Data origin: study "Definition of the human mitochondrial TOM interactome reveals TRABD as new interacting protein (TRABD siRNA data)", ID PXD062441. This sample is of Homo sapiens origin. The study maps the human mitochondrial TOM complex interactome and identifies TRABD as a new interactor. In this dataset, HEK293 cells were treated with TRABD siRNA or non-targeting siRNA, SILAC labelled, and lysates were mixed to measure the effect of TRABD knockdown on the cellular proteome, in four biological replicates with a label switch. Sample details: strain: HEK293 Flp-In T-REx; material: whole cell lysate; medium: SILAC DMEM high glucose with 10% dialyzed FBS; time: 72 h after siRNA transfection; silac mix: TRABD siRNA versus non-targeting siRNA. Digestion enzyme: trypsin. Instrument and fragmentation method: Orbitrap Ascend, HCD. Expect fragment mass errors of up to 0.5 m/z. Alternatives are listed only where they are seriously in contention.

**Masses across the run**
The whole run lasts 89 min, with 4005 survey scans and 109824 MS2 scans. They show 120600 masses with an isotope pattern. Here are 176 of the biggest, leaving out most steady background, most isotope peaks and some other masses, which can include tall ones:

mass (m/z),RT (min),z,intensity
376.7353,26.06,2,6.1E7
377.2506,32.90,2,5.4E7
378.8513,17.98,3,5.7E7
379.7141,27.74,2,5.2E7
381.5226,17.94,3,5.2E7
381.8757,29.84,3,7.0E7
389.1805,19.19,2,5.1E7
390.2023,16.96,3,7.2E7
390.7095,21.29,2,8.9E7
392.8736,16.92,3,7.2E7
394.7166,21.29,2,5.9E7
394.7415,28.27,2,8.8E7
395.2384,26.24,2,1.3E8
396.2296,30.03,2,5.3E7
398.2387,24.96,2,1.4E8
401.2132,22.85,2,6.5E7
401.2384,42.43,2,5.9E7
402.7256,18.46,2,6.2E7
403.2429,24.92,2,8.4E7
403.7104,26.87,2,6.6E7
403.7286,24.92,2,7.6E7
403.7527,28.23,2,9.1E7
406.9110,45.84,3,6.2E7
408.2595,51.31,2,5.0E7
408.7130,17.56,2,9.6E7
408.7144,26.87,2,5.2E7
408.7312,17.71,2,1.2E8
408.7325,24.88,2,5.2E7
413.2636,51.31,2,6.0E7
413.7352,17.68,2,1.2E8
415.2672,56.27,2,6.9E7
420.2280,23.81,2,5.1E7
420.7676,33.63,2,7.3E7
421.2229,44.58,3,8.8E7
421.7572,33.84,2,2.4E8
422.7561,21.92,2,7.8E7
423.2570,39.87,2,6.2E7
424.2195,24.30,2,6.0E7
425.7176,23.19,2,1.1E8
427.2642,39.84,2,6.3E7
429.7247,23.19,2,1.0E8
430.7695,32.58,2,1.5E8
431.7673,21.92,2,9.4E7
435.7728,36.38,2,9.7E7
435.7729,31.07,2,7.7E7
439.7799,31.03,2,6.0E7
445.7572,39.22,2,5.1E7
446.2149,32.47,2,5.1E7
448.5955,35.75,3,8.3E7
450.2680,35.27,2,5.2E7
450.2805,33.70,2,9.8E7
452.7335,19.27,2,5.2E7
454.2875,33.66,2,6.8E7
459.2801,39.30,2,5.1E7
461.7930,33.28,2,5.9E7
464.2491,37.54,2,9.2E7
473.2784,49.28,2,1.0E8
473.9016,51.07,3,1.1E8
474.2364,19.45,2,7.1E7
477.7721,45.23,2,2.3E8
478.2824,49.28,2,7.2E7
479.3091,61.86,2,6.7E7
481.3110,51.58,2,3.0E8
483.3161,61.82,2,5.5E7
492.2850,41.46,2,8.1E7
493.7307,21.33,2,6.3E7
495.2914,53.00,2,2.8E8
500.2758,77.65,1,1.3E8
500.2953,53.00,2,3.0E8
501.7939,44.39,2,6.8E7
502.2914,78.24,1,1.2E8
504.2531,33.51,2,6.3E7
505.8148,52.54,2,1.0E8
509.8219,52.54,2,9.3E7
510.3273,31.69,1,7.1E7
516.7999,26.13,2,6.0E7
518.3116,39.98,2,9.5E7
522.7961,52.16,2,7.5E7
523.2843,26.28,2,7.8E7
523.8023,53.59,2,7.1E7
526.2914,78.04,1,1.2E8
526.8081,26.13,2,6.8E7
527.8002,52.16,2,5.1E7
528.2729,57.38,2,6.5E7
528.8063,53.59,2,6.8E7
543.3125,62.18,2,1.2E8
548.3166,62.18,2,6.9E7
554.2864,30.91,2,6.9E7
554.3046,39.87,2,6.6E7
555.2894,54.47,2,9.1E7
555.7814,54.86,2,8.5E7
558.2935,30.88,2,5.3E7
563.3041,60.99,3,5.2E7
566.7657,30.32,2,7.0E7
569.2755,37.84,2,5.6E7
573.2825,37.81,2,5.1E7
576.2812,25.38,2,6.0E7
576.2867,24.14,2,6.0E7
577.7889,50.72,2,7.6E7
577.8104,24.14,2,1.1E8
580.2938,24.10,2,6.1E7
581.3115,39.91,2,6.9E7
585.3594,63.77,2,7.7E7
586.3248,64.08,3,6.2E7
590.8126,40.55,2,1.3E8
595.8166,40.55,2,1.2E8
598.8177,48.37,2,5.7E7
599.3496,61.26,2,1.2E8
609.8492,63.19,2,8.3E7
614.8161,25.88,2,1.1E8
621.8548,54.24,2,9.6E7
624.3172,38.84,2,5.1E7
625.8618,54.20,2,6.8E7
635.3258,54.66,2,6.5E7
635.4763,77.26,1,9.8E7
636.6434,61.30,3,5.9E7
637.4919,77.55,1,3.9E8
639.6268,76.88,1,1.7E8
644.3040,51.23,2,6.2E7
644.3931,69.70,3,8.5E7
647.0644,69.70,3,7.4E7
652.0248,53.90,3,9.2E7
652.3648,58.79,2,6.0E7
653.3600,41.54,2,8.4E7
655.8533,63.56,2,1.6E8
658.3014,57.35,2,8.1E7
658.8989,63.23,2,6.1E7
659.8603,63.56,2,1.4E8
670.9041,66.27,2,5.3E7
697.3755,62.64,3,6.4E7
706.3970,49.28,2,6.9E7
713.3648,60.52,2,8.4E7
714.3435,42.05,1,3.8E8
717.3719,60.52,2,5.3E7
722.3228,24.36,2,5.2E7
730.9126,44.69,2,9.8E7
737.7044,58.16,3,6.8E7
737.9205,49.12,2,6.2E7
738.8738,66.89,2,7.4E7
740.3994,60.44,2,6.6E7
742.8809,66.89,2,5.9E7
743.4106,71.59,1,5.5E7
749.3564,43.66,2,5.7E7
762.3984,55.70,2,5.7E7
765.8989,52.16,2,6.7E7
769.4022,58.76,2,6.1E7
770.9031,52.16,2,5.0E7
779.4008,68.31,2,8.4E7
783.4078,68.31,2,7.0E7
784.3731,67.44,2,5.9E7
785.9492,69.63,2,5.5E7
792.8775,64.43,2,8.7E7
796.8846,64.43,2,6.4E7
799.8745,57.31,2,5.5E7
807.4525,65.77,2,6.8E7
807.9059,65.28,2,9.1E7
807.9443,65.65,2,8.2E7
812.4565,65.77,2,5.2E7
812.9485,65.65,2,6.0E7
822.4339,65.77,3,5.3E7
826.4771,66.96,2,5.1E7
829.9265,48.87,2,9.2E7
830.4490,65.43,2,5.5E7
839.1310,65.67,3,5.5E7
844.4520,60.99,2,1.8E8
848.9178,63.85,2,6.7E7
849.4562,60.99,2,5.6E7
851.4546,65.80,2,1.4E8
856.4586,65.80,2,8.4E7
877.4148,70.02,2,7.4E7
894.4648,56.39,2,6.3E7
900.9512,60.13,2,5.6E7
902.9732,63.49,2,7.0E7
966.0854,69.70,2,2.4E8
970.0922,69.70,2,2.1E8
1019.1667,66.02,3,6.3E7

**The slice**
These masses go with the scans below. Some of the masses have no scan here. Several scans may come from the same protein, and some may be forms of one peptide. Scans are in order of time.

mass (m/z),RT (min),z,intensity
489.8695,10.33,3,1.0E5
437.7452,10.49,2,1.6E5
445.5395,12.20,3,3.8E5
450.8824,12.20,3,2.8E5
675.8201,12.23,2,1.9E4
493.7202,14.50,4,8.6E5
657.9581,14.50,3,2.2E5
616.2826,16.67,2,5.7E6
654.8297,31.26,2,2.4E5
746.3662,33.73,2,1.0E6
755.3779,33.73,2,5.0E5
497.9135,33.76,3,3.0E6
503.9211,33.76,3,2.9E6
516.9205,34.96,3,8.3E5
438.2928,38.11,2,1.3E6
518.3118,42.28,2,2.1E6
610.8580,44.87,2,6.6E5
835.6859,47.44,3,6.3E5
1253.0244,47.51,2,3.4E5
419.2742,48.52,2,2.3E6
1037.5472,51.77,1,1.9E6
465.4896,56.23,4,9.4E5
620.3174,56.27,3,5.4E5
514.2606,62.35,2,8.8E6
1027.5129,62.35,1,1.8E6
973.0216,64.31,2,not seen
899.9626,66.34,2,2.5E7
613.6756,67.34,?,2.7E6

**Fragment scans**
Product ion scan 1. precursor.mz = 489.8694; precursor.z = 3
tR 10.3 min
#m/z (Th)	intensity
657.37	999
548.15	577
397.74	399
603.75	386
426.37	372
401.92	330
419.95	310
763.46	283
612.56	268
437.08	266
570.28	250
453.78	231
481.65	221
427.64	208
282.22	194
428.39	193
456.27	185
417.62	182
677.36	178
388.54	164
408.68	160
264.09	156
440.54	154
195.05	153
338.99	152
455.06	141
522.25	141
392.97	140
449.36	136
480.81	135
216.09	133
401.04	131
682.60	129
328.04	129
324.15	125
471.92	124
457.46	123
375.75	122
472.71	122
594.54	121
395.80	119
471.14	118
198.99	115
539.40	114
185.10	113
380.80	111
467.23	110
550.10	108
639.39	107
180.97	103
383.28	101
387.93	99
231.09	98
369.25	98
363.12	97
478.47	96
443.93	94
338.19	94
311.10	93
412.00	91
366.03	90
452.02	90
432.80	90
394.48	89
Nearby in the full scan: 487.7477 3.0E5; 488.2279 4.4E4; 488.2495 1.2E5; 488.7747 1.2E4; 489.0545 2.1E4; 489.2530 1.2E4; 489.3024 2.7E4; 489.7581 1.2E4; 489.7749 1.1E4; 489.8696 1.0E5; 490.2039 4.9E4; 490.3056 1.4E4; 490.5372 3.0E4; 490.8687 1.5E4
Fragment matches:
| m/z | ion |
|---|---|
| 185.10 | y1+ +R[+10.0083] |
| 282.22 | y2+ +P |
| 369.25 | y3+ +S |
| 456.27 | y4+ +S |
| 570.28 | y5+ +N |
| 657.37 | y6+ +S |
| 397.74 | y7++ +H |
| 426.37 | y8++ +G |
| 548.15 | y10++ +DE |
| 677.36 | y12++ +EE |
| 216.09 | a2+ |
Peptide call: NEEDEGHSNSSPR[+10.0083] (confident)
From: Heterogeneous nuclear ribonucleoprotein D0 (HNRNPD, Q14103)

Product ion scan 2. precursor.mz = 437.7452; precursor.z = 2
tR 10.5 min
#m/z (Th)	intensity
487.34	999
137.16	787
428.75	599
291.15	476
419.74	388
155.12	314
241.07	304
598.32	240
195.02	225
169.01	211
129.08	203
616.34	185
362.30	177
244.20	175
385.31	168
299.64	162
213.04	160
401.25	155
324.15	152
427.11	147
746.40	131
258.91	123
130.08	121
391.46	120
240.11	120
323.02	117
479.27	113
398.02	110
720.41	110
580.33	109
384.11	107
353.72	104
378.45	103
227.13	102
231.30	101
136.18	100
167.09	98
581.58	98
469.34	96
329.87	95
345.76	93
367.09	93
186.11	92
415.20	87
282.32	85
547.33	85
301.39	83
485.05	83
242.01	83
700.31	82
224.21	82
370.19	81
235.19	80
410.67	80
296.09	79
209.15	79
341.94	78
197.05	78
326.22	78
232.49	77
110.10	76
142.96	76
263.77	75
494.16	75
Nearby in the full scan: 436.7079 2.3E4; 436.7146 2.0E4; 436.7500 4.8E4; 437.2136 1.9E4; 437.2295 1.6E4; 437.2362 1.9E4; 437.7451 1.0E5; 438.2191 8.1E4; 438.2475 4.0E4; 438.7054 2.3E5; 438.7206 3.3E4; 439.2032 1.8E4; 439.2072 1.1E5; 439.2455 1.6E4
Fragment matches:
| m/z | ion |
|---|---|
| 155.12 | y1+ +K[+8.0142] |
| 291.15 | y2+ +K[+8.0142] |
| 487.34 | y4+ +PV |
| 244.20 | y4++ |
| 616.34 | y5+ +E |
| 258.91 | b2+ +EE |
| 485.05 | b4+ +EP |
| 720.41 | b6+ +VK[+8.0142] |
| 137.16 | y1-H2O+ |
| 598.32 | y5-H2O+ |
| 241.07 | b2-H2O+ |
| 428.75 | p-H2O++ |
Peptide call: EEEPVK[+8.0142]K[+8.0142] (confident)
From: Heterogeneous nuclear ribonucleoprotein D0 (HNRNPD, Q14103) (or a close relative)

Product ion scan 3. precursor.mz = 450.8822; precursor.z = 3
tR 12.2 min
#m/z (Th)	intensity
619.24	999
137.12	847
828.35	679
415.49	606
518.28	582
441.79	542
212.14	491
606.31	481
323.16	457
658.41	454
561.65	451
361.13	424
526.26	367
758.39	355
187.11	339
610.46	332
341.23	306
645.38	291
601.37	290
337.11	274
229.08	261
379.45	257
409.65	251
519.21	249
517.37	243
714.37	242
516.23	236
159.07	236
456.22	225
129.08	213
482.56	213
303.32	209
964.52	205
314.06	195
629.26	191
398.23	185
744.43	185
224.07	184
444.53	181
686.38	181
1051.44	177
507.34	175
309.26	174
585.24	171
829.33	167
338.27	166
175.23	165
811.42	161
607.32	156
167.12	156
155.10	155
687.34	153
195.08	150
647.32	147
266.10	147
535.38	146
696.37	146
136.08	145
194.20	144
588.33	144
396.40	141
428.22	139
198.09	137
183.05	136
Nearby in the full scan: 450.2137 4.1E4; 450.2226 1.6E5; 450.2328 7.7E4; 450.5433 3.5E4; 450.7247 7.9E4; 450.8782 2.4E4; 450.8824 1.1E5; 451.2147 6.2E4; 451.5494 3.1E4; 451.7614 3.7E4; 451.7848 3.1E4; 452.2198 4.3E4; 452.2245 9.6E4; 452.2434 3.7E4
Fragment matches:
| m/z | ion |
|---|---|
| 155.10 | y1+ +K[+8.0142] |
| 212.14 | y2+ +G |
| 341.23 | y3+ +E |
| 456.22 | y4+ +D |
| 585.24 | y5+ +E |
| 714.37 | y6+ +E |
| 828.35 | y7+ +N |
| 964.52 | y8+ +K[+8.0142] |
| 1051.44 | y9+ +S |
| 526.26 | y9++ |
| 561.65 | y10++ +A |
| 619.24 | y11++ +D |
| 229.08 | b2+ +ID |
| 137.12 | y1-H2O+ |
| 195.08 | y2-NH3+ |
| 194.20 | y2-H2O+ or b4++ |
| 829.33 | y7+ M+1 |
Peptide call: IDASK[+8.0142]NEEDEGK[+8.0142] (confident)
From: a variant or close relative of Heterogeneous nuclear ribonucleoprotein D0 (HNRNPD, Q14103)

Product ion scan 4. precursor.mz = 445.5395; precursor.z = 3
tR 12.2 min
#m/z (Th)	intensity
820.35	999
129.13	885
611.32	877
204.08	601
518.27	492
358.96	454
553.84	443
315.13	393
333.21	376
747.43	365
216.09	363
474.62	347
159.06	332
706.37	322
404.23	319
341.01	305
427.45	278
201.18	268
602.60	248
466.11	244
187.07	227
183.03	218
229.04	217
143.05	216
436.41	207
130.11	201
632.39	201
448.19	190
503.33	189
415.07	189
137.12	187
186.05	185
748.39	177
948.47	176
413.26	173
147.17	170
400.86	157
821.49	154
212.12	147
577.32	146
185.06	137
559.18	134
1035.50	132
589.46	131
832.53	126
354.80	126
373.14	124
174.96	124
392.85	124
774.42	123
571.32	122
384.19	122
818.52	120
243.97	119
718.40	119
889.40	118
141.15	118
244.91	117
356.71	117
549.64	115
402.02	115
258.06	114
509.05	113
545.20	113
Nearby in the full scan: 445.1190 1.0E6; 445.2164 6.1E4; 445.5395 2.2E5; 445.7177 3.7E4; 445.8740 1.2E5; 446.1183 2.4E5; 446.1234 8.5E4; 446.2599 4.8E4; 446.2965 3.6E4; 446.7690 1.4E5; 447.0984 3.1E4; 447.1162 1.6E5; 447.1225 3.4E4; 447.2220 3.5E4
Relative to scan 3, this peptide measures about 16.03 Da lighter. Recurring here: scan 3's b2+. Shifted by that mass, divided by the ion's charge: scan 3's y8+ to 948.47, y9+ to 1035.50, y9++ to 518.27, y10++ to 553.84, y11++ to 611.32.
Fragment matches:
| m/z | ion |
|---|---|
| 147.17 | y1+ +K |
| 204.08 | y2+ +G |
| 333.21 | y3+ +E |
| 448.19 | y4+ +D |
| 577.32 | y5+ +E |
| 706.37 | y6+ +E |
| 820.35 | y7+ +N |
| 948.47 | y8+ +K |
| 474.62 | y8++ |
| 1035.50 | y9+ +S |
| 518.27 | y9++ |
| 553.84 | y10++ +A |
| 611.32 | y11++ +D |
| 229.04 | b2+ +ID |
| 258.06 | b5++ +ASK |
| 315.13 | b6++ +N |
| 129.13 | y1-H2O+ |
| 186.05 | y2-H2O+ |
| 559.18 | y5-H2O+ |
| 201.18 | a2+ |
| 821.49 | y7+ M+1 |
Peptide call: IDASKNEEDEGK (confident)
From: a variant or close relative of Heterogeneous nuclear ribonucleoprotein D0 (HNRNPD, Q14103)

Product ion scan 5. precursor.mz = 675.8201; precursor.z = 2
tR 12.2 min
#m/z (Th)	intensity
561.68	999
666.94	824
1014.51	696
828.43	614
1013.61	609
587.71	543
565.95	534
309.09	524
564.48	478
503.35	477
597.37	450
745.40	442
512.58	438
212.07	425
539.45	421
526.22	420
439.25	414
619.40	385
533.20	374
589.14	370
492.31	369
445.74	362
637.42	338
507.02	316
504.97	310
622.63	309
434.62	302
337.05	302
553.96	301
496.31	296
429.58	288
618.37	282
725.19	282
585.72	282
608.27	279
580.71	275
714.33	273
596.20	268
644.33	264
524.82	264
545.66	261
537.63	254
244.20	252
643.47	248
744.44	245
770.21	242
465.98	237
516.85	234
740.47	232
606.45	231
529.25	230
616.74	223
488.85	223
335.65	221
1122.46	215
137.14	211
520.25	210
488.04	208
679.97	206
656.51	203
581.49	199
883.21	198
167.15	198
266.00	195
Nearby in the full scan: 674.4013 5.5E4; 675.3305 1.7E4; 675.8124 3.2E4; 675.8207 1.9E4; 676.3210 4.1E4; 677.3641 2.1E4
Same neutral mass as scan 3, in a different charge state and at about the same time. Recurring here: that scan's y2+, y6+, y7+ and y9++.
Fragment matches:
| m/z | ion |
|---|---|
| 212.07 | y2+ +GK[+8.0142] |
| 714.33 | y6+ |
| 828.43 | y7+ +N |
| 526.22 | y9++ +SK[+8.0142] |
| 637.42 | b6+ |
| 137.14 | y1-H2O+ |
| 619.40 | y11++ or b6-H2O+ |
| 1122.46 | y10+ or b10-NH3+ |
| 666.94 | p-H2O++ |
Peptide call: IDASK[+8.0142]NEEDEGK[+8.0142] (confident)
From: a variant or close relative of Heterogeneous nuclear ribonucleoprotein D0 (HNRNPD, Q14103)

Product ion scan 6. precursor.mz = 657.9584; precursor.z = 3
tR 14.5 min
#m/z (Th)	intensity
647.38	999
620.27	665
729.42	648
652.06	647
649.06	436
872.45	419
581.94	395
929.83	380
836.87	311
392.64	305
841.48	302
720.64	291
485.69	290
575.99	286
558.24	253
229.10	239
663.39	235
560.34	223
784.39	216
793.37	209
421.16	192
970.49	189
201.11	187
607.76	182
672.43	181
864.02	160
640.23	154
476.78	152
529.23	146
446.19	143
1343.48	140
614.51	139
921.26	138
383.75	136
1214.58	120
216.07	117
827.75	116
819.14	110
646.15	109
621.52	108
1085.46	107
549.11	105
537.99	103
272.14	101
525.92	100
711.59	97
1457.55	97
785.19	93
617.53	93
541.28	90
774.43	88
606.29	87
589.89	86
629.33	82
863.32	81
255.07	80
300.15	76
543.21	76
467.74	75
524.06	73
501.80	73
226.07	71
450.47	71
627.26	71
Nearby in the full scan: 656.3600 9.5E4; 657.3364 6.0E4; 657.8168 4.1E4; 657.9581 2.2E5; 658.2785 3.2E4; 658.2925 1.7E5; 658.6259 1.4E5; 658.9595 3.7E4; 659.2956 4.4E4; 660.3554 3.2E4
Fragment matches:
| m/z | ion |
|---|---|
| 446.19 | y4+ |
| 560.34 | y5+ +N |
| 647.38 | y6+ +S |
| 784.39 | y7+ +H |
| 392.64 | y7++ |
| 841.48 | y8+ +G |
| 421.16 | y8++ |
| 970.49 | y9+ +E |
| 485.69 | y9++ |
| 1085.46 | y10+ +D |
| 1214.58 | y11+ +E |
| 607.76 | y11++ |
| 1343.48 | y12+ +E |
| 672.43 | y12++ |
| 1457.55 | y13+ +N |
| 729.42 | y13++ |
| 793.37 | y14++ +K |
| 836.87 | y15++ +S |
| 872.45 | y16++ +A |
| 581.94 | y16+++ |
| 929.83 | y17++ +D |
| 620.27 | y17+++ |
| 229.10 | b2+ +ID |
| 300.15 | b3+ +A |
| 501.80 | b9++ |
| 476.78 | y9-H2O++ |
| 201.11 | a2+ |
| 272.14 | y2+ or a3+ |
| 629.33 | b6+ or y6-H2O+ |
| 663.39 | b12++ or y12-H2O++ |
| 652.06 | p-H2O+++ |
| 785.19 | y7+ M+1 |
Peptide call: IDASKNEEDEGHSNSSPR (confident)
From: Heterogeneous nuclear ribonucleoprotein D0 (HNRNPD, Q14103)

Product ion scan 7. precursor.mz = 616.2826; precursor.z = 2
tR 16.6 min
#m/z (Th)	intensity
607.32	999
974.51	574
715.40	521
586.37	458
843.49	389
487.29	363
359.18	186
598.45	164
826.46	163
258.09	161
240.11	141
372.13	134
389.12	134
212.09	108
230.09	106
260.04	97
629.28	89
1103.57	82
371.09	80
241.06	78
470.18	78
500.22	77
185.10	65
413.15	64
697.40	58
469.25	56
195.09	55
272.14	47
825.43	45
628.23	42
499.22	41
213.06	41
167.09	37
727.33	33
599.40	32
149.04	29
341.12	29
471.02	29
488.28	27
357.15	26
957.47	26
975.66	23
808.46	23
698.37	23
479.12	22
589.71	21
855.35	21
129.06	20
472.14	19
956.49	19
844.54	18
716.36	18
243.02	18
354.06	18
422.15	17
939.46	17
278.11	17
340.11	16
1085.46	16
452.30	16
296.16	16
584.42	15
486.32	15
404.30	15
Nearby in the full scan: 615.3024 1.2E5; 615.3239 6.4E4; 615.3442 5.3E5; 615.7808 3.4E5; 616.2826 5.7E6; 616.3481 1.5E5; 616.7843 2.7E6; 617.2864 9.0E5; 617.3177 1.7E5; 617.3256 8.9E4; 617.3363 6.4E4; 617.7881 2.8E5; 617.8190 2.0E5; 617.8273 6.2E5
Fragment matches:
| m/z | ion |
|---|---|
| 185.10 | y1+ +R[+10.0083] |
| 272.14 | y2+ +S |
| 359.18 | y3+ +S |
| 487.29 | y4+ +Q |
| 586.37 | y5+ +V |
| 715.40 | y6+ +E |
| 843.49 | y7+ +Q |
| 974.51 | y8+ +M |
| 1103.57 | y9+ +E |
| 258.09 | b2+ +QE |
| 389.12 | b3+ +M |
| 167.09 | y1-H2O+ |
| 341.12 | y3-H2O+ |
| 469.25 | y4-H2O+ |
| 470.18 | y4-NH3+ |
| 697.40 | y6-H2O+ |
| 825.43 | y7-H2O+ |
| 826.46 | y7-NH3+ |
| 956.49 | y8-H2O+ |
| 957.47 | y8-NH3+ |
| 240.11 | b2-H2O+ |
| 371.09 | b3-H2O+ |
| 372.13 | b3-NH3+ |
| 499.22 | b4-H2O+ |
| 500.22 | b4-NH3+ |
| 628.23 | b5-H2O+ |
| 629.28 | b5-NH3+ |
| 727.33 | b6-H2O+ |
| 855.35 | b7-H2O+ |
| 230.09 | a2+ |
| 607.32 | p-H2O++ |
| 471.02 | y4-NH3+ M+1 |
| 488.28 | y4+ M+1 |
| 716.36 | y6+ M+1 |
| 844.54 | y7+ M+1 |
| 975.66 | y8+ M+1 |
Peptide call: QEMQEVQSSR[+10.0083] (confident)
From: Heterogeneous nuclear ribonucleoproteins A2/B1 (HNRNPA2B1, P22626)

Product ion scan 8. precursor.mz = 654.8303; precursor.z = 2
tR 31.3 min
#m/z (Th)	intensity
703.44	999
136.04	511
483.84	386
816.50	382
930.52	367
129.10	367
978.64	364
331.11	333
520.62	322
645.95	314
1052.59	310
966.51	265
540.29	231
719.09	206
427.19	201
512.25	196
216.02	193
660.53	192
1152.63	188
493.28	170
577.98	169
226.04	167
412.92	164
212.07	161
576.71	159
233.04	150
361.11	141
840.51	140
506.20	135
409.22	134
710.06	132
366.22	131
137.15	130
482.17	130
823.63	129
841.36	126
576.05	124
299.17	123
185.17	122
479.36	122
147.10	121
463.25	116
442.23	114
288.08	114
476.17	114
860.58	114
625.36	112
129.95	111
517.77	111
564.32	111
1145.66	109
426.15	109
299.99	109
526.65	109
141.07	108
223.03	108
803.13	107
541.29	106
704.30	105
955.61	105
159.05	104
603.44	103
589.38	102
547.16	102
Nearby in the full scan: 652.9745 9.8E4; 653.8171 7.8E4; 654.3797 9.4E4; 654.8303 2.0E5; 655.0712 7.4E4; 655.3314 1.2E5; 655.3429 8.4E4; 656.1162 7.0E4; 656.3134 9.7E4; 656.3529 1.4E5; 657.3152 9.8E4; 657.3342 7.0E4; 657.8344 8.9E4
Fragment matches:
| m/z | ion |
|---|---|
| 185.17 | y1+ +R[+10.0083] |
| 299.17 | y2+ +N |
| 427.19 | y3+ +Q |
| 540.29 | y4+ +I |
| 703.44 | y5+ +Y |
| 816.50 | y6+ +I |
| 930.52 | y7+ +N |
| 1145.66 | y9+ +SQ |
| 493.28 | b4+ |
| 233.04 | b2-H2O+ |
| 361.11 | b3-H2O+ |
| 476.17 | b4-NH3+ |
| 589.38 | b5-NH3+ |
| 645.95 | p-H2O++ |
| 541.29 | y4+ M+1 |
| 704.30 | y5+ M+1 |
Peptide call: YSQNIYIQNR[+10.0083] (confident)
From: Plakophilin-2 (PKP2, Q99959)

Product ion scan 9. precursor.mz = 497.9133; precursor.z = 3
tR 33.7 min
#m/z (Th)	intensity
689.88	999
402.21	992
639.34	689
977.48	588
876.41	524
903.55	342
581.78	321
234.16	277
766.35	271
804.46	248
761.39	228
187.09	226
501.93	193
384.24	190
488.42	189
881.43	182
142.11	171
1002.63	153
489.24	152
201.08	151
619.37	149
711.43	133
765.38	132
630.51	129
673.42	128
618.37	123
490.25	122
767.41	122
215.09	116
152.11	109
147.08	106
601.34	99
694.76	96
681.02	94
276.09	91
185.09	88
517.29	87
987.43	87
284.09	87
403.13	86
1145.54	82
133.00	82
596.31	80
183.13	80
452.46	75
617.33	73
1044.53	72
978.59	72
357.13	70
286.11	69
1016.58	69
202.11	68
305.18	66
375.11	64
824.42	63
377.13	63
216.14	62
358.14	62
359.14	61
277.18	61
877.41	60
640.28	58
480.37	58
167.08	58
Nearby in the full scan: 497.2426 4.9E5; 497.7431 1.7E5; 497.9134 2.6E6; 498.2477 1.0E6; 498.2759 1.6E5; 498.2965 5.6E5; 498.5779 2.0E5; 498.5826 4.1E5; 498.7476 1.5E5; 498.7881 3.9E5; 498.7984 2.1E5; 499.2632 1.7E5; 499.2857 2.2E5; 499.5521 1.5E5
Fragment matches:
| m/z | ion |
|---|---|
| 147.08 | y1+ +K |
| 234.16 | y2+ +S |
| 305.18 | y3+ +A |
| 402.21 | y4+ +P |
| 517.29 | y5+ +D |
| 673.42 | y6+ +R |
| 804.46 | y7+ +M |
| 903.55 | y8+ +V |
| 452.46 | y8++ |
| 1002.63 | y9+ +V |
| 501.93 | y9++ |
| 581.78 | y10++ +C[+57.0215] |
| 639.34 | y11++ +D |
| 689.88 | y12++ +T |
| 215.09 | b2+ +LT |
| 488.42 | b8++ |
| 384.24 | y4-H2O+ |
| 681.02 | y12-H2O++ |
| 403.13 | y4+ M+1 |
Peptide call: LTDC[+57.0215]VVMRDPASK (confident)
From: Heterogeneous nuclear ribonucleoproteins A2/B1 (HNRNPA2B1, P22626)

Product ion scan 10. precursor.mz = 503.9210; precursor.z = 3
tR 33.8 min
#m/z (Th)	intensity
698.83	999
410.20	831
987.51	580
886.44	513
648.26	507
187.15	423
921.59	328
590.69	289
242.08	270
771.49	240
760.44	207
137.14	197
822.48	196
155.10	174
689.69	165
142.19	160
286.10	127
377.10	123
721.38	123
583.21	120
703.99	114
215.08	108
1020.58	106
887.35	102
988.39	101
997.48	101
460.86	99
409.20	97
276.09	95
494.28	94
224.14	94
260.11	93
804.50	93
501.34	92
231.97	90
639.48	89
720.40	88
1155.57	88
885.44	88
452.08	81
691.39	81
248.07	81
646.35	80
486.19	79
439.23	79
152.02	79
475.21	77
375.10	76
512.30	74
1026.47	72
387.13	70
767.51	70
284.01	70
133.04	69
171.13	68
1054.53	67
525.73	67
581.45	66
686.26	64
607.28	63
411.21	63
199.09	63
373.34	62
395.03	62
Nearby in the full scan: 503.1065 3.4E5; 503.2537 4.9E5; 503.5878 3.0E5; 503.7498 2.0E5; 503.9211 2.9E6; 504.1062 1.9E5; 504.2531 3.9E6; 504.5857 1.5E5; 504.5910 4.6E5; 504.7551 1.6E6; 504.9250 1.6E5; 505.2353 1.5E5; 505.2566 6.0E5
Compared with scan 9, the neutral mass is about 18.02 Da heavier. Recurring here: scan 9's b2+. Moved by the same mass, divided by the ion's charge: that scan's y6+ to 691.39, y7+ to 822.48, y8+ to 921.59, y9+ to 1020.58, y11++ to 648.26.
Fragment matches:
| m/z | ion |
|---|---|
| 155.10 | y1+ +K[+8.0142] |
| 242.08 | y2+ +S |
| 410.20 | y4+ +PA |
| 691.39 | y6+ +R[+10.0083]D |
| 822.48 | y7+ +M |
| 921.59 | y8+ +V |
| 1020.58 | y9+ +V |
| 648.26 | y11++ +DC[+57.0215] |
| 698.83 | y12++ +T |
| 215.08 | b2+ +LT |
| 137.14 | y1-H2O+ |
| 224.14 | y2-H2O+ |
| 639.48 | y11-H2O++ |
| 187.15 | a2+ |
| 411.21 | y4+ M+1 |
Peptide call: LTDC[+57.0215]VVMR[+10.0083]DPASK[+8.0142] (confident)
From: Heterogeneous nuclear ribonucleoproteins A2/B1 (HNRNPA2B1, P22626)

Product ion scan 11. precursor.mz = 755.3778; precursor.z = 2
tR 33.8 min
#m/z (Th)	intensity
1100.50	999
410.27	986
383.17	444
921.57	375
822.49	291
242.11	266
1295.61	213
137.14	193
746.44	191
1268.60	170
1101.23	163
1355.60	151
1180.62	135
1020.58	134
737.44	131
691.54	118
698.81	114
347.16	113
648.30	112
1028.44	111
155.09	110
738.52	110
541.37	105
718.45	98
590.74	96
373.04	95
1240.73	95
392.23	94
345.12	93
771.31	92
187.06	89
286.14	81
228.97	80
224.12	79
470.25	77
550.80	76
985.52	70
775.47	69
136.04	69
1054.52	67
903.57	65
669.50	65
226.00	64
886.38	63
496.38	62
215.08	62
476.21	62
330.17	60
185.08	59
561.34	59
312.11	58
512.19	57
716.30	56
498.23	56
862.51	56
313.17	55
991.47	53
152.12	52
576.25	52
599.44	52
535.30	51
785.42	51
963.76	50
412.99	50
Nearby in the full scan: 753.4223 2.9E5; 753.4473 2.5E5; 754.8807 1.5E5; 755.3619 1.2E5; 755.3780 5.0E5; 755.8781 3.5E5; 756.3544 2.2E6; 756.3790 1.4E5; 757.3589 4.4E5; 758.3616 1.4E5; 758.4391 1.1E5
Same neutral mass as scan 10, at another charge and at about the same time. The peaks in common include scan 10's y2+, y4+, y6+, y7+, y8+, y9+, y11++ and y12++.
Fragment matches:
| m/z | ion |
|---|---|
| 155.09 | y1+ +K[+8.0142] |
| 242.11 | y2+ +S |
| 410.27 | y4+ +PA |
| 691.54 | y6+ +R[+10.0083]D |
| 822.49 | y7+ +M |
| 921.57 | y8+ +V |
| 1020.58 | y9+ +V |
| 1180.62 | y10+ +C[+57.0215] |
| 1295.61 | y11+ +D |
| 648.30 | y11++ |
| 698.81 | y12++ +T |
| 215.08 | b2+ +LT |
| 330.17 | b3+ +D |
| 985.52 | b8+ |
| 1100.50 | b9+ +D |
| 550.80 | b9++ |
| 1268.60 | b11+ +PA |
| 1355.60 | b12+ +S |
| 137.14 | y1-H2O+ |
| 224.12 | y2-H2O+ |
| 392.23 | y4-H2O+ |
| 903.57 | y8-H2O+ |
| 312.11 | b3-H2O+ |
| 187.06 | a2+ |
| 561.34 | a5+ |
| 746.44 | p-H2O++ |
Peptide call: LTDC[+57.0215]VVMR[+10.0083]DPASK[+8.0142] (confident)
From: Heterogeneous nuclear ribonucleoproteins A2/B1 (HNRNPA2B1, P22626)

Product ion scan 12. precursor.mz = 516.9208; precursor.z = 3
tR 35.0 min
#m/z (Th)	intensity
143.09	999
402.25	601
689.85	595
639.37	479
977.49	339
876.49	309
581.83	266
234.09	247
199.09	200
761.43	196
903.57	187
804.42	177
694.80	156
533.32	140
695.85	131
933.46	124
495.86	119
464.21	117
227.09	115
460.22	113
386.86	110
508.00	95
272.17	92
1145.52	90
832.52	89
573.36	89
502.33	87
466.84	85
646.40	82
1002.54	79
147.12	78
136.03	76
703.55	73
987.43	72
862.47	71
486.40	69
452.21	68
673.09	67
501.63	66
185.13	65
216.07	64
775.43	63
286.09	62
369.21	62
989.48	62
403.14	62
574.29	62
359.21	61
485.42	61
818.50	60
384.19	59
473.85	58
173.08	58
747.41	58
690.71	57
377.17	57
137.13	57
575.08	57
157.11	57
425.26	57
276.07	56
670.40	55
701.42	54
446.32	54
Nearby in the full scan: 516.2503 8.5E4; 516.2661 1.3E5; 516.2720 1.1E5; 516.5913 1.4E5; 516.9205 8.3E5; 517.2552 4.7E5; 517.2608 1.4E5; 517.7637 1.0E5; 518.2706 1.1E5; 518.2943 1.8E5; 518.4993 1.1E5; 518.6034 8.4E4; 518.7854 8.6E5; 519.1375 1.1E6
Against scan 9, this peptide measures about 57.02 Da heavier. Shared peaks include scan 9's y4+, y7+, y8+, y8++, y9+, y10++, y11++ and y12++. Shifted by that mass: scan 9's b2+ to 272.17.
Fragment matches:
| m/z | ion |
|---|---|
| 147.12 | y1+ +K |
| 234.09 | y2+ +S |
| 402.25 | y4+ +PA |
| 804.42 | y7+ +MRD |
| 903.57 | y8+ +V |
| 452.21 | y8++ |
| 1002.54 | y9+ +V |
| 581.83 | y10++ +C[+57.0215] |
| 639.37 | y11++ +D |
| 689.85 | y12++ +T |
| 272.17 | b2+ +[+57.0215]-LT |
| 646.40 | b5+ +DC[+57.0215]V |
| 876.49 | b7+ +VM |
| 216.07 | y2-H2O+ |
| 384.19 | y4-H2O+ |
| 1145.52 | y10-NH3+ |
| 369.21 | b3-H2O+ |
| 508.00 | b8-H2O++ |
| 143.09 | a1+ |
| 359.21 | a3+ |
| 403.14 | y4+ M+1 |
Peptide call: [+57.0215]-LTDC[+57.0215]VVMRDPASK (fairly confident)
From: Heterogeneous nuclear ribonucleoproteins A2/B1 (HNRNPA2B1, P22626)

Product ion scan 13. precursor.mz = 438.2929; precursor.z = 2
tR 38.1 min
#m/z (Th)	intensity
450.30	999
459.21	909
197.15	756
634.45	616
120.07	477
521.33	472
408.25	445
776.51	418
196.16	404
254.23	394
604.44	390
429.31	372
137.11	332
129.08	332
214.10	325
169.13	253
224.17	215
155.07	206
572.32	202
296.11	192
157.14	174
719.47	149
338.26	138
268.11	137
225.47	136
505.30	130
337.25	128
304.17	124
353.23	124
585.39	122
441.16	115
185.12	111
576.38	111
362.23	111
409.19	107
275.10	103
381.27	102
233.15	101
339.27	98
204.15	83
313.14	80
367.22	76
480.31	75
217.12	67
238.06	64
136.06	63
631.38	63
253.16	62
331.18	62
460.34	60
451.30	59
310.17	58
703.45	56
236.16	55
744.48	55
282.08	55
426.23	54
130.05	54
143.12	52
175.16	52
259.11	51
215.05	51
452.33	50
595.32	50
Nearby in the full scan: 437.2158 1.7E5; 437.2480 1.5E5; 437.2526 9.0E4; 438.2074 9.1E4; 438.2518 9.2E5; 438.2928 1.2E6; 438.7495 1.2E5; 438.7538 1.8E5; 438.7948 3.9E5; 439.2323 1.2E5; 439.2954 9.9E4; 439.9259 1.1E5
Fragment matches:
| m/z | ion |
|---|---|
| 155.07 | y1+ +K[+8.0142] |
| 254.23 | y2+ +V |
| 353.23 | y3+ +V |
| 450.30 | y4+ +P |
| 521.33 | y5+ +A |
| 634.45 | y6+ +L |
| 426.23 | b4+ |
| 137.11 | y1-H2O+ |
| 236.16 | y2-H2O+ |
| 224.17 | b2-H2O+ |
| 337.25 | b3-H2O+ |
| 338.26 | b3-NH3+ |
| 408.25 | b4-H2O+ |
| 505.30 | b5-H2O+ |
| 703.45 | b7-H2O+ |
| 214.10 | a2+ |
| 429.31 | p-H2O++ |
| 451.30 | y4+ M+1 |
Peptide call: QILAPVVK[+8.0142] (confident)
From: Ras GTPase-activating-like protein IQGAP1 (IQGAP1, P46940) (or a close relative)

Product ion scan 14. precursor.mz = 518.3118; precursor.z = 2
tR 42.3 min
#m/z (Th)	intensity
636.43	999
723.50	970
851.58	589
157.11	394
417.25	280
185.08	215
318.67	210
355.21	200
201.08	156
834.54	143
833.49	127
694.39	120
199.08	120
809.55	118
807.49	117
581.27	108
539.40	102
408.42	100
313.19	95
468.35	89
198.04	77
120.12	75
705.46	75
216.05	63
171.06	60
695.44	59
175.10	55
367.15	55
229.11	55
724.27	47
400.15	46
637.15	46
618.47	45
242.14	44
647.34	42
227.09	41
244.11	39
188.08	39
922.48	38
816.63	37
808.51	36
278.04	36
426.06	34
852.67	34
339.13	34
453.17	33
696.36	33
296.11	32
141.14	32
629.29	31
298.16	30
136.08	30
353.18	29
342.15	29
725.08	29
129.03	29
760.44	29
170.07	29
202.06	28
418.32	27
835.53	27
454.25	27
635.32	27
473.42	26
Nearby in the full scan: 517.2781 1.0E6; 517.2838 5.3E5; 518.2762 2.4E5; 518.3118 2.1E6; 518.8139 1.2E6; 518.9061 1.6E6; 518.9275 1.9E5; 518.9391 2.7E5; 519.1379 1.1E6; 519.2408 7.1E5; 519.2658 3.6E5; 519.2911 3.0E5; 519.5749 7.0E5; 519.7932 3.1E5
Fragment matches:
| m/z | ion |
|---|---|
| 298.16 | y2+ +LR[+10.0083] |
| 355.21 | y3+ +G |
| 468.35 | y4+ +L |
| 539.40 | y5+ +A |
| 636.43 | y6+ +P |
| 318.67 | y6++ |
| 723.50 | y7+ +S |
| 851.58 | y8+ +Q |
| 313.19 | b3+ +ALQ |
| 400.15 | b4+ +S |
| 618.47 | y6-H2O+ |
| 705.46 | y7-H2O+ |
| 417.25 | y8-H2O++ |
| 296.11 | b3-NH3+ |
| 834.54 | b9-NH3+ |
| 157.11 | a2+ |
| 185.08 | y1+ or b2+ |
| 833.49 | b9-H2O+ or y8-H2O+ |
| 835.53 | b9-NH3+ M+1 |
| 852.67 | y8+ M+1 |
Peptide call: ALQSPALGLR[+10.0083] (confident)
From: Ras GTPase-activating-like protein IQGAP1 (IQGAP1, P46940)

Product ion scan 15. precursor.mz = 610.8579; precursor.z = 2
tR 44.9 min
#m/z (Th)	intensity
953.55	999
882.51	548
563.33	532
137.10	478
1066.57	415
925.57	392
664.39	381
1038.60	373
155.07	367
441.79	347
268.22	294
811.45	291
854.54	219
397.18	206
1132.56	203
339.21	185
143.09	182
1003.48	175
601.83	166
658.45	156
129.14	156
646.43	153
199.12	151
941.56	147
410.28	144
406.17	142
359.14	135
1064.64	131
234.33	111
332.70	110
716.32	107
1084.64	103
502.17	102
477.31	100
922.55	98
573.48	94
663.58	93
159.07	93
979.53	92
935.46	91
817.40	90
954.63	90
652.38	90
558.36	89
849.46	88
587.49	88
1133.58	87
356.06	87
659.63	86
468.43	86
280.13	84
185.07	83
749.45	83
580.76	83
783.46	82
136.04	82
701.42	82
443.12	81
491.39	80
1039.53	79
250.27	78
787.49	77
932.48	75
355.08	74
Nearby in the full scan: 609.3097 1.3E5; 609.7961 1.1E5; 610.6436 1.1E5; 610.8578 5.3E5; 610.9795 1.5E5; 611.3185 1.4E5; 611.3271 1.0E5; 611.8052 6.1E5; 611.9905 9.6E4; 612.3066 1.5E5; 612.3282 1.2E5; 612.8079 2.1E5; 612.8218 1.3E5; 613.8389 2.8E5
Fragment matches:
| m/z | ion |
|---|---|
| 155.07 | y1+ +K[+8.0142] |
| 268.22 | y2+ +L |
| 339.21 | y3+ +A |
| 410.28 | y4+ +A |
| 658.45 | y6+ +TF |
| 941.56 | y9+ +PAD |
| 280.13 | b2+ +R[+10.0083]I |
| 563.33 | b5+ +PAD |
| 664.39 | b6+ +T |
| 811.45 | b7+ +F |
| 882.51 | b8+ +A |
| 441.79 | b8++ |
| 953.55 | b9+ +A |
| 1066.57 | b10+ +L |
| 137.10 | y1-H2O+ |
| 250.27 | y2-H2O+ |
| 646.43 | b6-H2O+ |
| 935.46 | b9-H2O+ |
| 783.46 | a7+ |
| 601.83 | p-H2O++ |
| 659.63 | y6+ M+1 |
| 954.63 | b9+ M+1 |
Peptide call: R[+10.0083]IPADTFAALK[+8.0142] (confident)
From: Ras GTPase-activating-like protein IQGAP1 (IQGAP1, P46940)

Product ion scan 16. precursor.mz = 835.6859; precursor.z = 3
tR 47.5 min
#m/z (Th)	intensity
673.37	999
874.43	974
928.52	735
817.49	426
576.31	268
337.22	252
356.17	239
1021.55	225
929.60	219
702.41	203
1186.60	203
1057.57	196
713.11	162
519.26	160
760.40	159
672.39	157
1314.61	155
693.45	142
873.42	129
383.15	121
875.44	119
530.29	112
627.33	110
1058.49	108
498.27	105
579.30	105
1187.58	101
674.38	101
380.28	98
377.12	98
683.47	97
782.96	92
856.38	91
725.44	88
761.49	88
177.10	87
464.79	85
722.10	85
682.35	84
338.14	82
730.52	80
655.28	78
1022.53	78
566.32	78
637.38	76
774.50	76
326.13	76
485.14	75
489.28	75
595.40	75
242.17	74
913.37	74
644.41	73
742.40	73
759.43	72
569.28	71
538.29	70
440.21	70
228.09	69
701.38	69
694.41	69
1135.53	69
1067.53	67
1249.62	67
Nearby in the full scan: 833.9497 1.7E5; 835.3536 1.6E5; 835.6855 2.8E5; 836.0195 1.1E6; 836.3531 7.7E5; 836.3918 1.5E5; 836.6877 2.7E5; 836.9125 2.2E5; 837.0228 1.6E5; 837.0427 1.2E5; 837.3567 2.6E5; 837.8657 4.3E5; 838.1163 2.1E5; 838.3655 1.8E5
Fragment matches:
| m/z | ion |
|---|---|
| 242.17 | y2+ +GR[+10.0083] |
| 356.17 | y4+ +GG |
| 519.26 | y5+ +Y |
| 576.31 | y6+ +G |
| 673.37 | y7+ +P |
| 337.22 | y7++ |
| 760.40 | y8+ +S |
| 817.49 | y9+ +G |
| 874.43 | y10+ +G |
| 1021.55 | y11+ +F |
| 1135.53 | y12+ +N |
| 1249.62 | y14+ +GG |
| 702.41 | y16++ +PG |
| 759.43 | y18++ +GG |
| 377.12 | b4+ |
| 873.42 | b20++ |
| 655.28 | y7-H2O+ |
| 742.40 | y8-H2O+ |
| 856.38 | y10-H2O+ |
| 693.45 | y16-H2O++ |
| 722.10 | y17-H2O++ |
| 579.30 | b6-H2O+ |
| 913.37 | b9-H2O+ |
| 177.10 | a2+ |
| 569.28 | a6+ |
| 674.38 | y7+ M+1 |
| 761.49 | y8+ M+1 |
| 875.44 | y10+ M+1 |
| 1022.53 | y11+ M+1 |
Peptide call: GFGDGYNGYGGGPGGGNFGGSPGYGGGR[+10.0083] (confident)
From: Heterogeneous nuclear ribonucleoproteins A2/B1 (HNRNPA2B1, P22626)

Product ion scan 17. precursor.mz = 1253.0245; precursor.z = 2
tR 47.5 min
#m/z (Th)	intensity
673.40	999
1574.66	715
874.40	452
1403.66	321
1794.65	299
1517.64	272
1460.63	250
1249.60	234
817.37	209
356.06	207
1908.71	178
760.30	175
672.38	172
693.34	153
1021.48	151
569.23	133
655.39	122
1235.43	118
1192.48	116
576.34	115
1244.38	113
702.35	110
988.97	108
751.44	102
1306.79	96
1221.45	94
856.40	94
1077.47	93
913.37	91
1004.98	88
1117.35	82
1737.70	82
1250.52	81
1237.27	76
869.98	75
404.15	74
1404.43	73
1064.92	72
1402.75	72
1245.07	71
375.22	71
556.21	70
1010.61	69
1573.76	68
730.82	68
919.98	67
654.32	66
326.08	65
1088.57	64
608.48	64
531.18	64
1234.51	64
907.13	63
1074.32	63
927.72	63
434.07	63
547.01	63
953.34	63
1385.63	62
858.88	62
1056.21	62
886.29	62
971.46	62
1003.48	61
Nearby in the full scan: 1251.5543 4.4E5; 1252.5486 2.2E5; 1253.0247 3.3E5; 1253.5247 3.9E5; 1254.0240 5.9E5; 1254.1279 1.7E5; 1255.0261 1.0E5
Same neutral mass as scan 16, at another charge and at about the same time. Recurring here: scan 16's y6+, y7+, y8+, y9+, y10+, y11+, y14+ and y16++.
Fragment matches:
| m/z | ion |
|---|---|
| 356.06 | y4+ |
| 576.34 | y6+ +GY |
| 673.40 | y7+ +P |
| 760.30 | y8+ +S |
| 817.37 | y9+ +G |
| 874.40 | y10+ +G |
| 1021.48 | y11+ +F |
| 1192.48 | y13+ +GN |
| 1249.60 | y14+ +G |
| 1403.66 | y16+ +PG |
| 702.35 | y16++ |
| 1460.63 | y17+ +G |
| 730.82 | y17++ |
| 1517.64 | y18+ +G |
| 1574.66 | y19+ +G |
| 1737.70 | y20+ +Y |
| 1794.65 | y21+ +G |
| 1908.71 | y22+ +N |
| 1064.92 | y24++ +GY |
| 434.07 | b5+ |
| 655.39 | y7-H2O+ |
| 856.40 | y10-H2O+ |
| 1003.48 | y11-H2O+ |
| 1385.63 | y16-H2O+ |
| 913.37 | b9-H2O+ |
| 971.46 | b10-NH3+ |
| 569.23 | a6+ |
| 1074.32 | a12+ |
| 693.34 | b7-H2O+ or y16-H2O++ |
| 1250.52 | y14+ M+1 |
Peptide call: GFGDGYNGYGGGPGGGNFGGSPGYGGGR[+10.0083] (confident)
From: Heterogeneous nuclear ribonucleoproteins A2/B1 (HNRNPA2B1, P22626)

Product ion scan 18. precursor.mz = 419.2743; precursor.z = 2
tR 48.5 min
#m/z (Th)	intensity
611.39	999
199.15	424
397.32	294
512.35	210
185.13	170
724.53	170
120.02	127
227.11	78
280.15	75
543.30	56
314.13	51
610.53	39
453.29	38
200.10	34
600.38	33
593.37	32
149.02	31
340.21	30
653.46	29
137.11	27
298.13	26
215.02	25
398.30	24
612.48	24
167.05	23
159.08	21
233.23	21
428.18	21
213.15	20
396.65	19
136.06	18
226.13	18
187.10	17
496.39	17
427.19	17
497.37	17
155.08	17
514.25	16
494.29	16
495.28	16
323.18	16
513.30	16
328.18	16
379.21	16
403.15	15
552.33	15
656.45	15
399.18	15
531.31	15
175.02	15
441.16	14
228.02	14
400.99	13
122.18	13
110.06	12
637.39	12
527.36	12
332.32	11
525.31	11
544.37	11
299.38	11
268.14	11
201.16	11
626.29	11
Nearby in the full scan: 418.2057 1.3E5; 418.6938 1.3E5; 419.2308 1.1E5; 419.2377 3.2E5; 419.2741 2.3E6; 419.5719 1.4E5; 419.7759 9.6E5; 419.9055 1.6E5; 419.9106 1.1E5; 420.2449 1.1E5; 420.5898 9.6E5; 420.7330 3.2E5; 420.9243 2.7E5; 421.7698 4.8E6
Fragment matches:
| m/z | ion |
|---|---|
| 185.13 | y1+ +R[+10.0083] |
| 397.32 | y3+ +VI |
| 512.35 | y4+ +D |
| 611.39 | y5+ +V |
| 724.53 | y6+ +I |
| 227.11 | b2+ +LI |
| 653.46 | b6+ |
| 167.05 | y1-H2O+ |
| 280.15 | y2-H2O+ |
| 593.37 | y5-H2O+ |
| 199.15 | a2+ |
| 398.30 | y3+ M+1 |
| 513.30 | y4+ M+1 |
| 612.48 | y5+ M+1 |
Peptide call: LIVDVIR[+10.0083] (confident)
From: Ras GTPase-activating-like protein IQGAP1 (IQGAP1, P46940)

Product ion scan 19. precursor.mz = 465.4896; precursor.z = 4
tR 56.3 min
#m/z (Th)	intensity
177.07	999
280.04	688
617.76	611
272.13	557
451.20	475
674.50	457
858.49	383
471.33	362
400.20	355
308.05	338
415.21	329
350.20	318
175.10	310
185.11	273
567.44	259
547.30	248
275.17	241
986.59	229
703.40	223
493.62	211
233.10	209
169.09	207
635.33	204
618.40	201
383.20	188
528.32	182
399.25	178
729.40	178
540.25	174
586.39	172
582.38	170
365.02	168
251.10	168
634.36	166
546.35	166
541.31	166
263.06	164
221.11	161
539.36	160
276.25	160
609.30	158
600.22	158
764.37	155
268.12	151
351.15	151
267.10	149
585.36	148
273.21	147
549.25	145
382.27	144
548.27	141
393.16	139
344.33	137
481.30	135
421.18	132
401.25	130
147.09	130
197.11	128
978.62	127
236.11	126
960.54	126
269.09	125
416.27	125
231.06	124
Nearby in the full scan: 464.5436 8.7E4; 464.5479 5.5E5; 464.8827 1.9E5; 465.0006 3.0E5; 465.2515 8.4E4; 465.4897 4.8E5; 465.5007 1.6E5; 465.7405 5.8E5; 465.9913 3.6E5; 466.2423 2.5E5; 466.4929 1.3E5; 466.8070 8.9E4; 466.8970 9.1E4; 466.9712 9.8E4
Fragment matches:
| m/z | ion |
|---|---|
| 147.09 | y1+ +K |
| 275.17 | y2+ +K |
| 471.33 | y4+ +PV |
| 600.22 | y5+ +E |
| 729.40 | y6+ +E |
| 858.49 | y7+ +E |
| 986.59 | y8+ +K |
| 567.44 | y9++ +F |
| 617.76 | y10++ +T |
| 674.50 | y11++ +I |
| 365.02 | b3+ +GFC[+57.0215] |
| 582.38 | y5-H2O+ |
| 177.07 | a2+ |
Peptide call: GFC[+57.0215]FITFKEEEPVKK (confident)
From: Heterogeneous nuclear ribonucleoprotein D0 (HNRNPD, Q14103)

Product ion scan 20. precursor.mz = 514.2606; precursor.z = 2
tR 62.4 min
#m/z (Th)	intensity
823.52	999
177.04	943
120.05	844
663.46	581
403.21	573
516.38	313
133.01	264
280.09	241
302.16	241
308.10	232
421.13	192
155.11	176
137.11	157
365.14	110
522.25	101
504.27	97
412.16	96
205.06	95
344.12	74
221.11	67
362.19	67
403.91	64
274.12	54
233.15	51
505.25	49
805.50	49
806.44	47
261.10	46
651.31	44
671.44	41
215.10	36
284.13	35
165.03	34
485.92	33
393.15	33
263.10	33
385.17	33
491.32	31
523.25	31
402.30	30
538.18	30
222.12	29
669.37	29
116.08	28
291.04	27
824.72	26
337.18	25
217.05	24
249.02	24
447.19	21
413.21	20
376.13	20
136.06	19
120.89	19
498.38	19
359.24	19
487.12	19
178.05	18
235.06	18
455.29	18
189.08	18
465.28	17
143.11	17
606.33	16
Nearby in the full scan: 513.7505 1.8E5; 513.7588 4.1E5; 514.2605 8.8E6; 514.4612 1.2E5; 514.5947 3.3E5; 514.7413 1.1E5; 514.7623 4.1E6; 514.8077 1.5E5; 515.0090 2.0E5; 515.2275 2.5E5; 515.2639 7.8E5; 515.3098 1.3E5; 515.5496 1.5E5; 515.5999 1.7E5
Fragment matches:
| m/z | ion |
|---|---|
| 155.11 | y1+ +K[+8.0142] |
| 302.16 | y2+ +F |
| 403.21 | y3+ +T |
| 516.38 | y4+ +I |
| 663.46 | y5+ +F |
| 823.52 | y6+ +C[+57.0215] |
| 412.16 | y6++ |
| 485.92 | y7++ +F |
| 205.06 | b2+ +GF |
| 365.14 | b3+ +C[+57.0215] |
| 137.11 | y1-H2O+ |
| 284.13 | y2-H2O+ |
| 385.17 | y3-H2O+ |
| 805.50 | y6-H2O+ |
| 177.04 | a2+ |
| 337.18 | a3+ |
| 120.05 | immonium F |
Peptide call: GFC[+57.0215]FITFK[+8.0142] (confident)
From: Heterogeneous nuclear ribonucleoprotein D0 (HNRNPD, Q14103)

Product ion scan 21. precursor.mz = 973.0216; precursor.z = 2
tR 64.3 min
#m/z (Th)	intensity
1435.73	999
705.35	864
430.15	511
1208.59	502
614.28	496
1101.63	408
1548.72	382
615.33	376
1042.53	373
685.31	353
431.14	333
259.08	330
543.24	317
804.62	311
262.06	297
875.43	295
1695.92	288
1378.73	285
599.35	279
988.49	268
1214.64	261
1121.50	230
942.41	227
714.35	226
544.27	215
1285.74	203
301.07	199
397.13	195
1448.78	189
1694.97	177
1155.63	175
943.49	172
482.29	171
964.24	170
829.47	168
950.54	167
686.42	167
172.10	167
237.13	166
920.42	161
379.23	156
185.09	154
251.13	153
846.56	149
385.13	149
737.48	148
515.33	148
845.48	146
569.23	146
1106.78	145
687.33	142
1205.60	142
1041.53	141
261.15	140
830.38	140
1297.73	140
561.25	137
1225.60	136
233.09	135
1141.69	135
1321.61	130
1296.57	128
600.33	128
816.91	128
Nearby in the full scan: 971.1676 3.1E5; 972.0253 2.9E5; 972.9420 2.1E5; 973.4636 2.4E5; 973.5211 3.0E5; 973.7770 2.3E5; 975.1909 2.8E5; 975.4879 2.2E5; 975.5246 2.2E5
Fragment matches:
| m/z | ion |
|---|---|
| 185.09 | y1+ +R[+10.0083] |
| 385.13 | y3+ +SL |
| 845.48 | y7+ |
| 1121.50 | y9+ +FE |
| 561.25 | y9++ |
| 1208.59 | y10+ +S |
| 1321.61 | y11+ +L |
| 1378.73 | y12+ +G |
| 1435.73 | y13+ +G |
| 1548.72 | y14+ +I |
| 1695.92 | y15+ +F |
| 737.48 | b7+ |
| 233.09 | b2-NH3+ |
| 379.23 | b3-H2O+ |
| 1285.74 | b12-NH3+ |
| 482.29 | a4+ |
| 964.24 | p-H2O++ |
Peptide call: K[+8.0142]LFIGGLSFETTEESLR[+10.0083] (confident)
From: Heterogeneous nuclear ribonucleoproteins A2/B1 (HNRNPA2B1, P22626)

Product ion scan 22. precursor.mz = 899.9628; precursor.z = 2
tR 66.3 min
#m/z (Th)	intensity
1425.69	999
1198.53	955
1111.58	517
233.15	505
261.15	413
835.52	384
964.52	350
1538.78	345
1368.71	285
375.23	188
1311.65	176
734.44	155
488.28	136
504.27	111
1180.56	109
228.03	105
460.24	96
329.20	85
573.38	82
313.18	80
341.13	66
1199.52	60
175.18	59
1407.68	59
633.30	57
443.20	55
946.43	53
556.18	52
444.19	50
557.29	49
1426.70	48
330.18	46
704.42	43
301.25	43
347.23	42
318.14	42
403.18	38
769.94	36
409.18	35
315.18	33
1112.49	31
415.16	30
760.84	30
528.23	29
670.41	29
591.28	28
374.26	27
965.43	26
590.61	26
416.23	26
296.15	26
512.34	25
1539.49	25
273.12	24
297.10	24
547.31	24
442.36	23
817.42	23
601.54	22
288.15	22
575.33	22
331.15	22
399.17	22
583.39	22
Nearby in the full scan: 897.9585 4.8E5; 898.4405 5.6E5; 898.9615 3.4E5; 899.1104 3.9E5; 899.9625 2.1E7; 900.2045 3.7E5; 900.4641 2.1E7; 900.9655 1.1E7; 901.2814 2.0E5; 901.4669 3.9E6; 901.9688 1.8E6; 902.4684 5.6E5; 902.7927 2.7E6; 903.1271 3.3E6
Fragment matches:
| m/z | ion |
|---|---|
| 175.18 | y1+ +R |
| 288.15 | y2+ +L |
| 375.23 | y3+ +S |
| 504.27 | y4+ +E |
| 633.30 | y5+ +E |
| 734.44 | y6+ +T |
| 1111.58 | y9+ +FET |
| 556.18 | y9++ |
| 1198.53 | y10+ +S |
| 1311.65 | y11+ +L |
| 1368.71 | y12+ +G |
| 1425.69 | y13+ +G |
| 1538.78 | y14+ +I |
| 769.94 | y14++ |
| 261.15 | b2+ +LF |
| 374.26 | b3+ +I |
| 488.28 | b5+ +GG |
| 835.52 | b8+ +LSF |
| 547.31 | y9-H2O++ |
| 1180.56 | y10-H2O+ |
| 583.39 | b6-H2O+ |
| 670.41 | b7-H2O+ |
| 233.15 | a2+ |
| 403.18 | a4+ |
| 460.24 | a5+ |
| 573.38 | a6+ |
| 964.52 | y8+ or b9+ |
| 1112.49 | y9+ M+1 |
| 1199.52 | y10+ M+1 |
| 1426.70 | y13+ M+1 |
Peptide call: LFIGGLSFETTEESLR (confident)
From: Heterogeneous nuclear ribonucleoproteins A2/B1 (HNRNPA2B1, P22626)

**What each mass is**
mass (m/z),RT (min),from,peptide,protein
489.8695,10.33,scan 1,NEEDEGHSNSSPR[+10.0083],HNRNPD
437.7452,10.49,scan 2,EEEPVK[+8.0142]K[+8.0142],HNRNPD (or a close relative)
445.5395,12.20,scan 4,IDASKNEEDEGK,a variant or close relative of HNRNPD
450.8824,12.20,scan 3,IDASK[+8.0142]NEEDEGK[+8.0142],a variant or close relative of HNRNPD
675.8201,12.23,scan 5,IDASK[+8.0142]NEEDEGK[+8.0142],a variant or close relative of HNRNPD
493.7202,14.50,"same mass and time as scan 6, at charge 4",IDASKNEEDEGHSNSSPR,HNRNPD
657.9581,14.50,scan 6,IDASKNEEDEGHSNSSPR,HNRNPD
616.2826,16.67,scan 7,QEMQEVQSSR[+10.0083],HNRNPA2B1
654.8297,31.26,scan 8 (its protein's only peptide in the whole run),YSQNIYIQNR[+10.0083],PKP2 (rests on one peptide)
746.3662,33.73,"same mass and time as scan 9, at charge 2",LTDC[+57.0215]VVMRDPASK,HNRNPA2B1
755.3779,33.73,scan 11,LTDC[+57.0215]VVMR[+10.0083]DPASK[+8.0142],HNRNPA2B1
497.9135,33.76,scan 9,LTDC[+57.0215]VVMRDPASK,HNRNPA2B1
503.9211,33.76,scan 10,LTDC[+57.0215]VVMR[+10.0083]DPASK[+8.0142],HNRNPA2B1
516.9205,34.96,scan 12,[+57.0215]-LTDC[+57.0215]VVMRDPASK,HNRNPA2B1
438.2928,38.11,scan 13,QILAPVVK[+8.0142],IQGAP1 (or a close relative)
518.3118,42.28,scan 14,ALQSPALGLR[+10.0083],IQGAP1
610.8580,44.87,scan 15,R[+10.0083]IPADTFAALK[+8.0142],IQGAP1
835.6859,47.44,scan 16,GFGDGYNGYGGGPGGGNFGGSPGYGGGR[+10.0083],HNRNPA2B1
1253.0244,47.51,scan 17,GFGDGYNGYGGGPGGGNFGGSPGYGGGR[+10.0083],HNRNPA2B1
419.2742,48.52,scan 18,LIVDVIR[+10.0083],IQGAP1
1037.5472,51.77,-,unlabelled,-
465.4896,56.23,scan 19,GFC[+57.0215]FITFKEEEPVKK,HNRNPD
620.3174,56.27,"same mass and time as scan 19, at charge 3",GFC[+57.0215]FITFKEEEPVKK,HNRNPD
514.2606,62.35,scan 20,GFC[+57.0215]FITFK[+8.0142],HNRNPD
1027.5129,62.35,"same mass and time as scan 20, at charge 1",GFC[+57.0215]FITFK[+8.0142],HNRNPD
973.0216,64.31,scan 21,K[+8.0142]LFIGGLSFETTEESLR[+10.0083],HNRNPA2B1
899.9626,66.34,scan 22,LFIGGLSFETTEESLR,HNRNPA2B1
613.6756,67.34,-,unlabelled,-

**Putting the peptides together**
- Scans 1, 2, 3, 4, 5, 6, 19 and 20: 6 peptides of Heterogeneous nuclear ribonucleoprotein D0 (HNRNPD, Q14103) or of its close relatives.
- Scans 7, 9, 10, 11, 12, 16, 17, 21 and 22: 5 peptides of Heterogeneous nuclear ribonucleoproteins A2/B1 (HNRNPA2B1, P22626). These scans cover residues 22-38, 47-59, 191-200 and 239-266 of its 353 residues.
- Scans 13, 14, 15 and 18: 4 peptides of Ras GTPase-activating-like protein IQGAP1 (IQGAP1, P46940). These scans cover residues 231-241, 327-336, 1070-1077 and 1391-1397 of its 1657 residues. 1 of the peptides could also come from a close relative.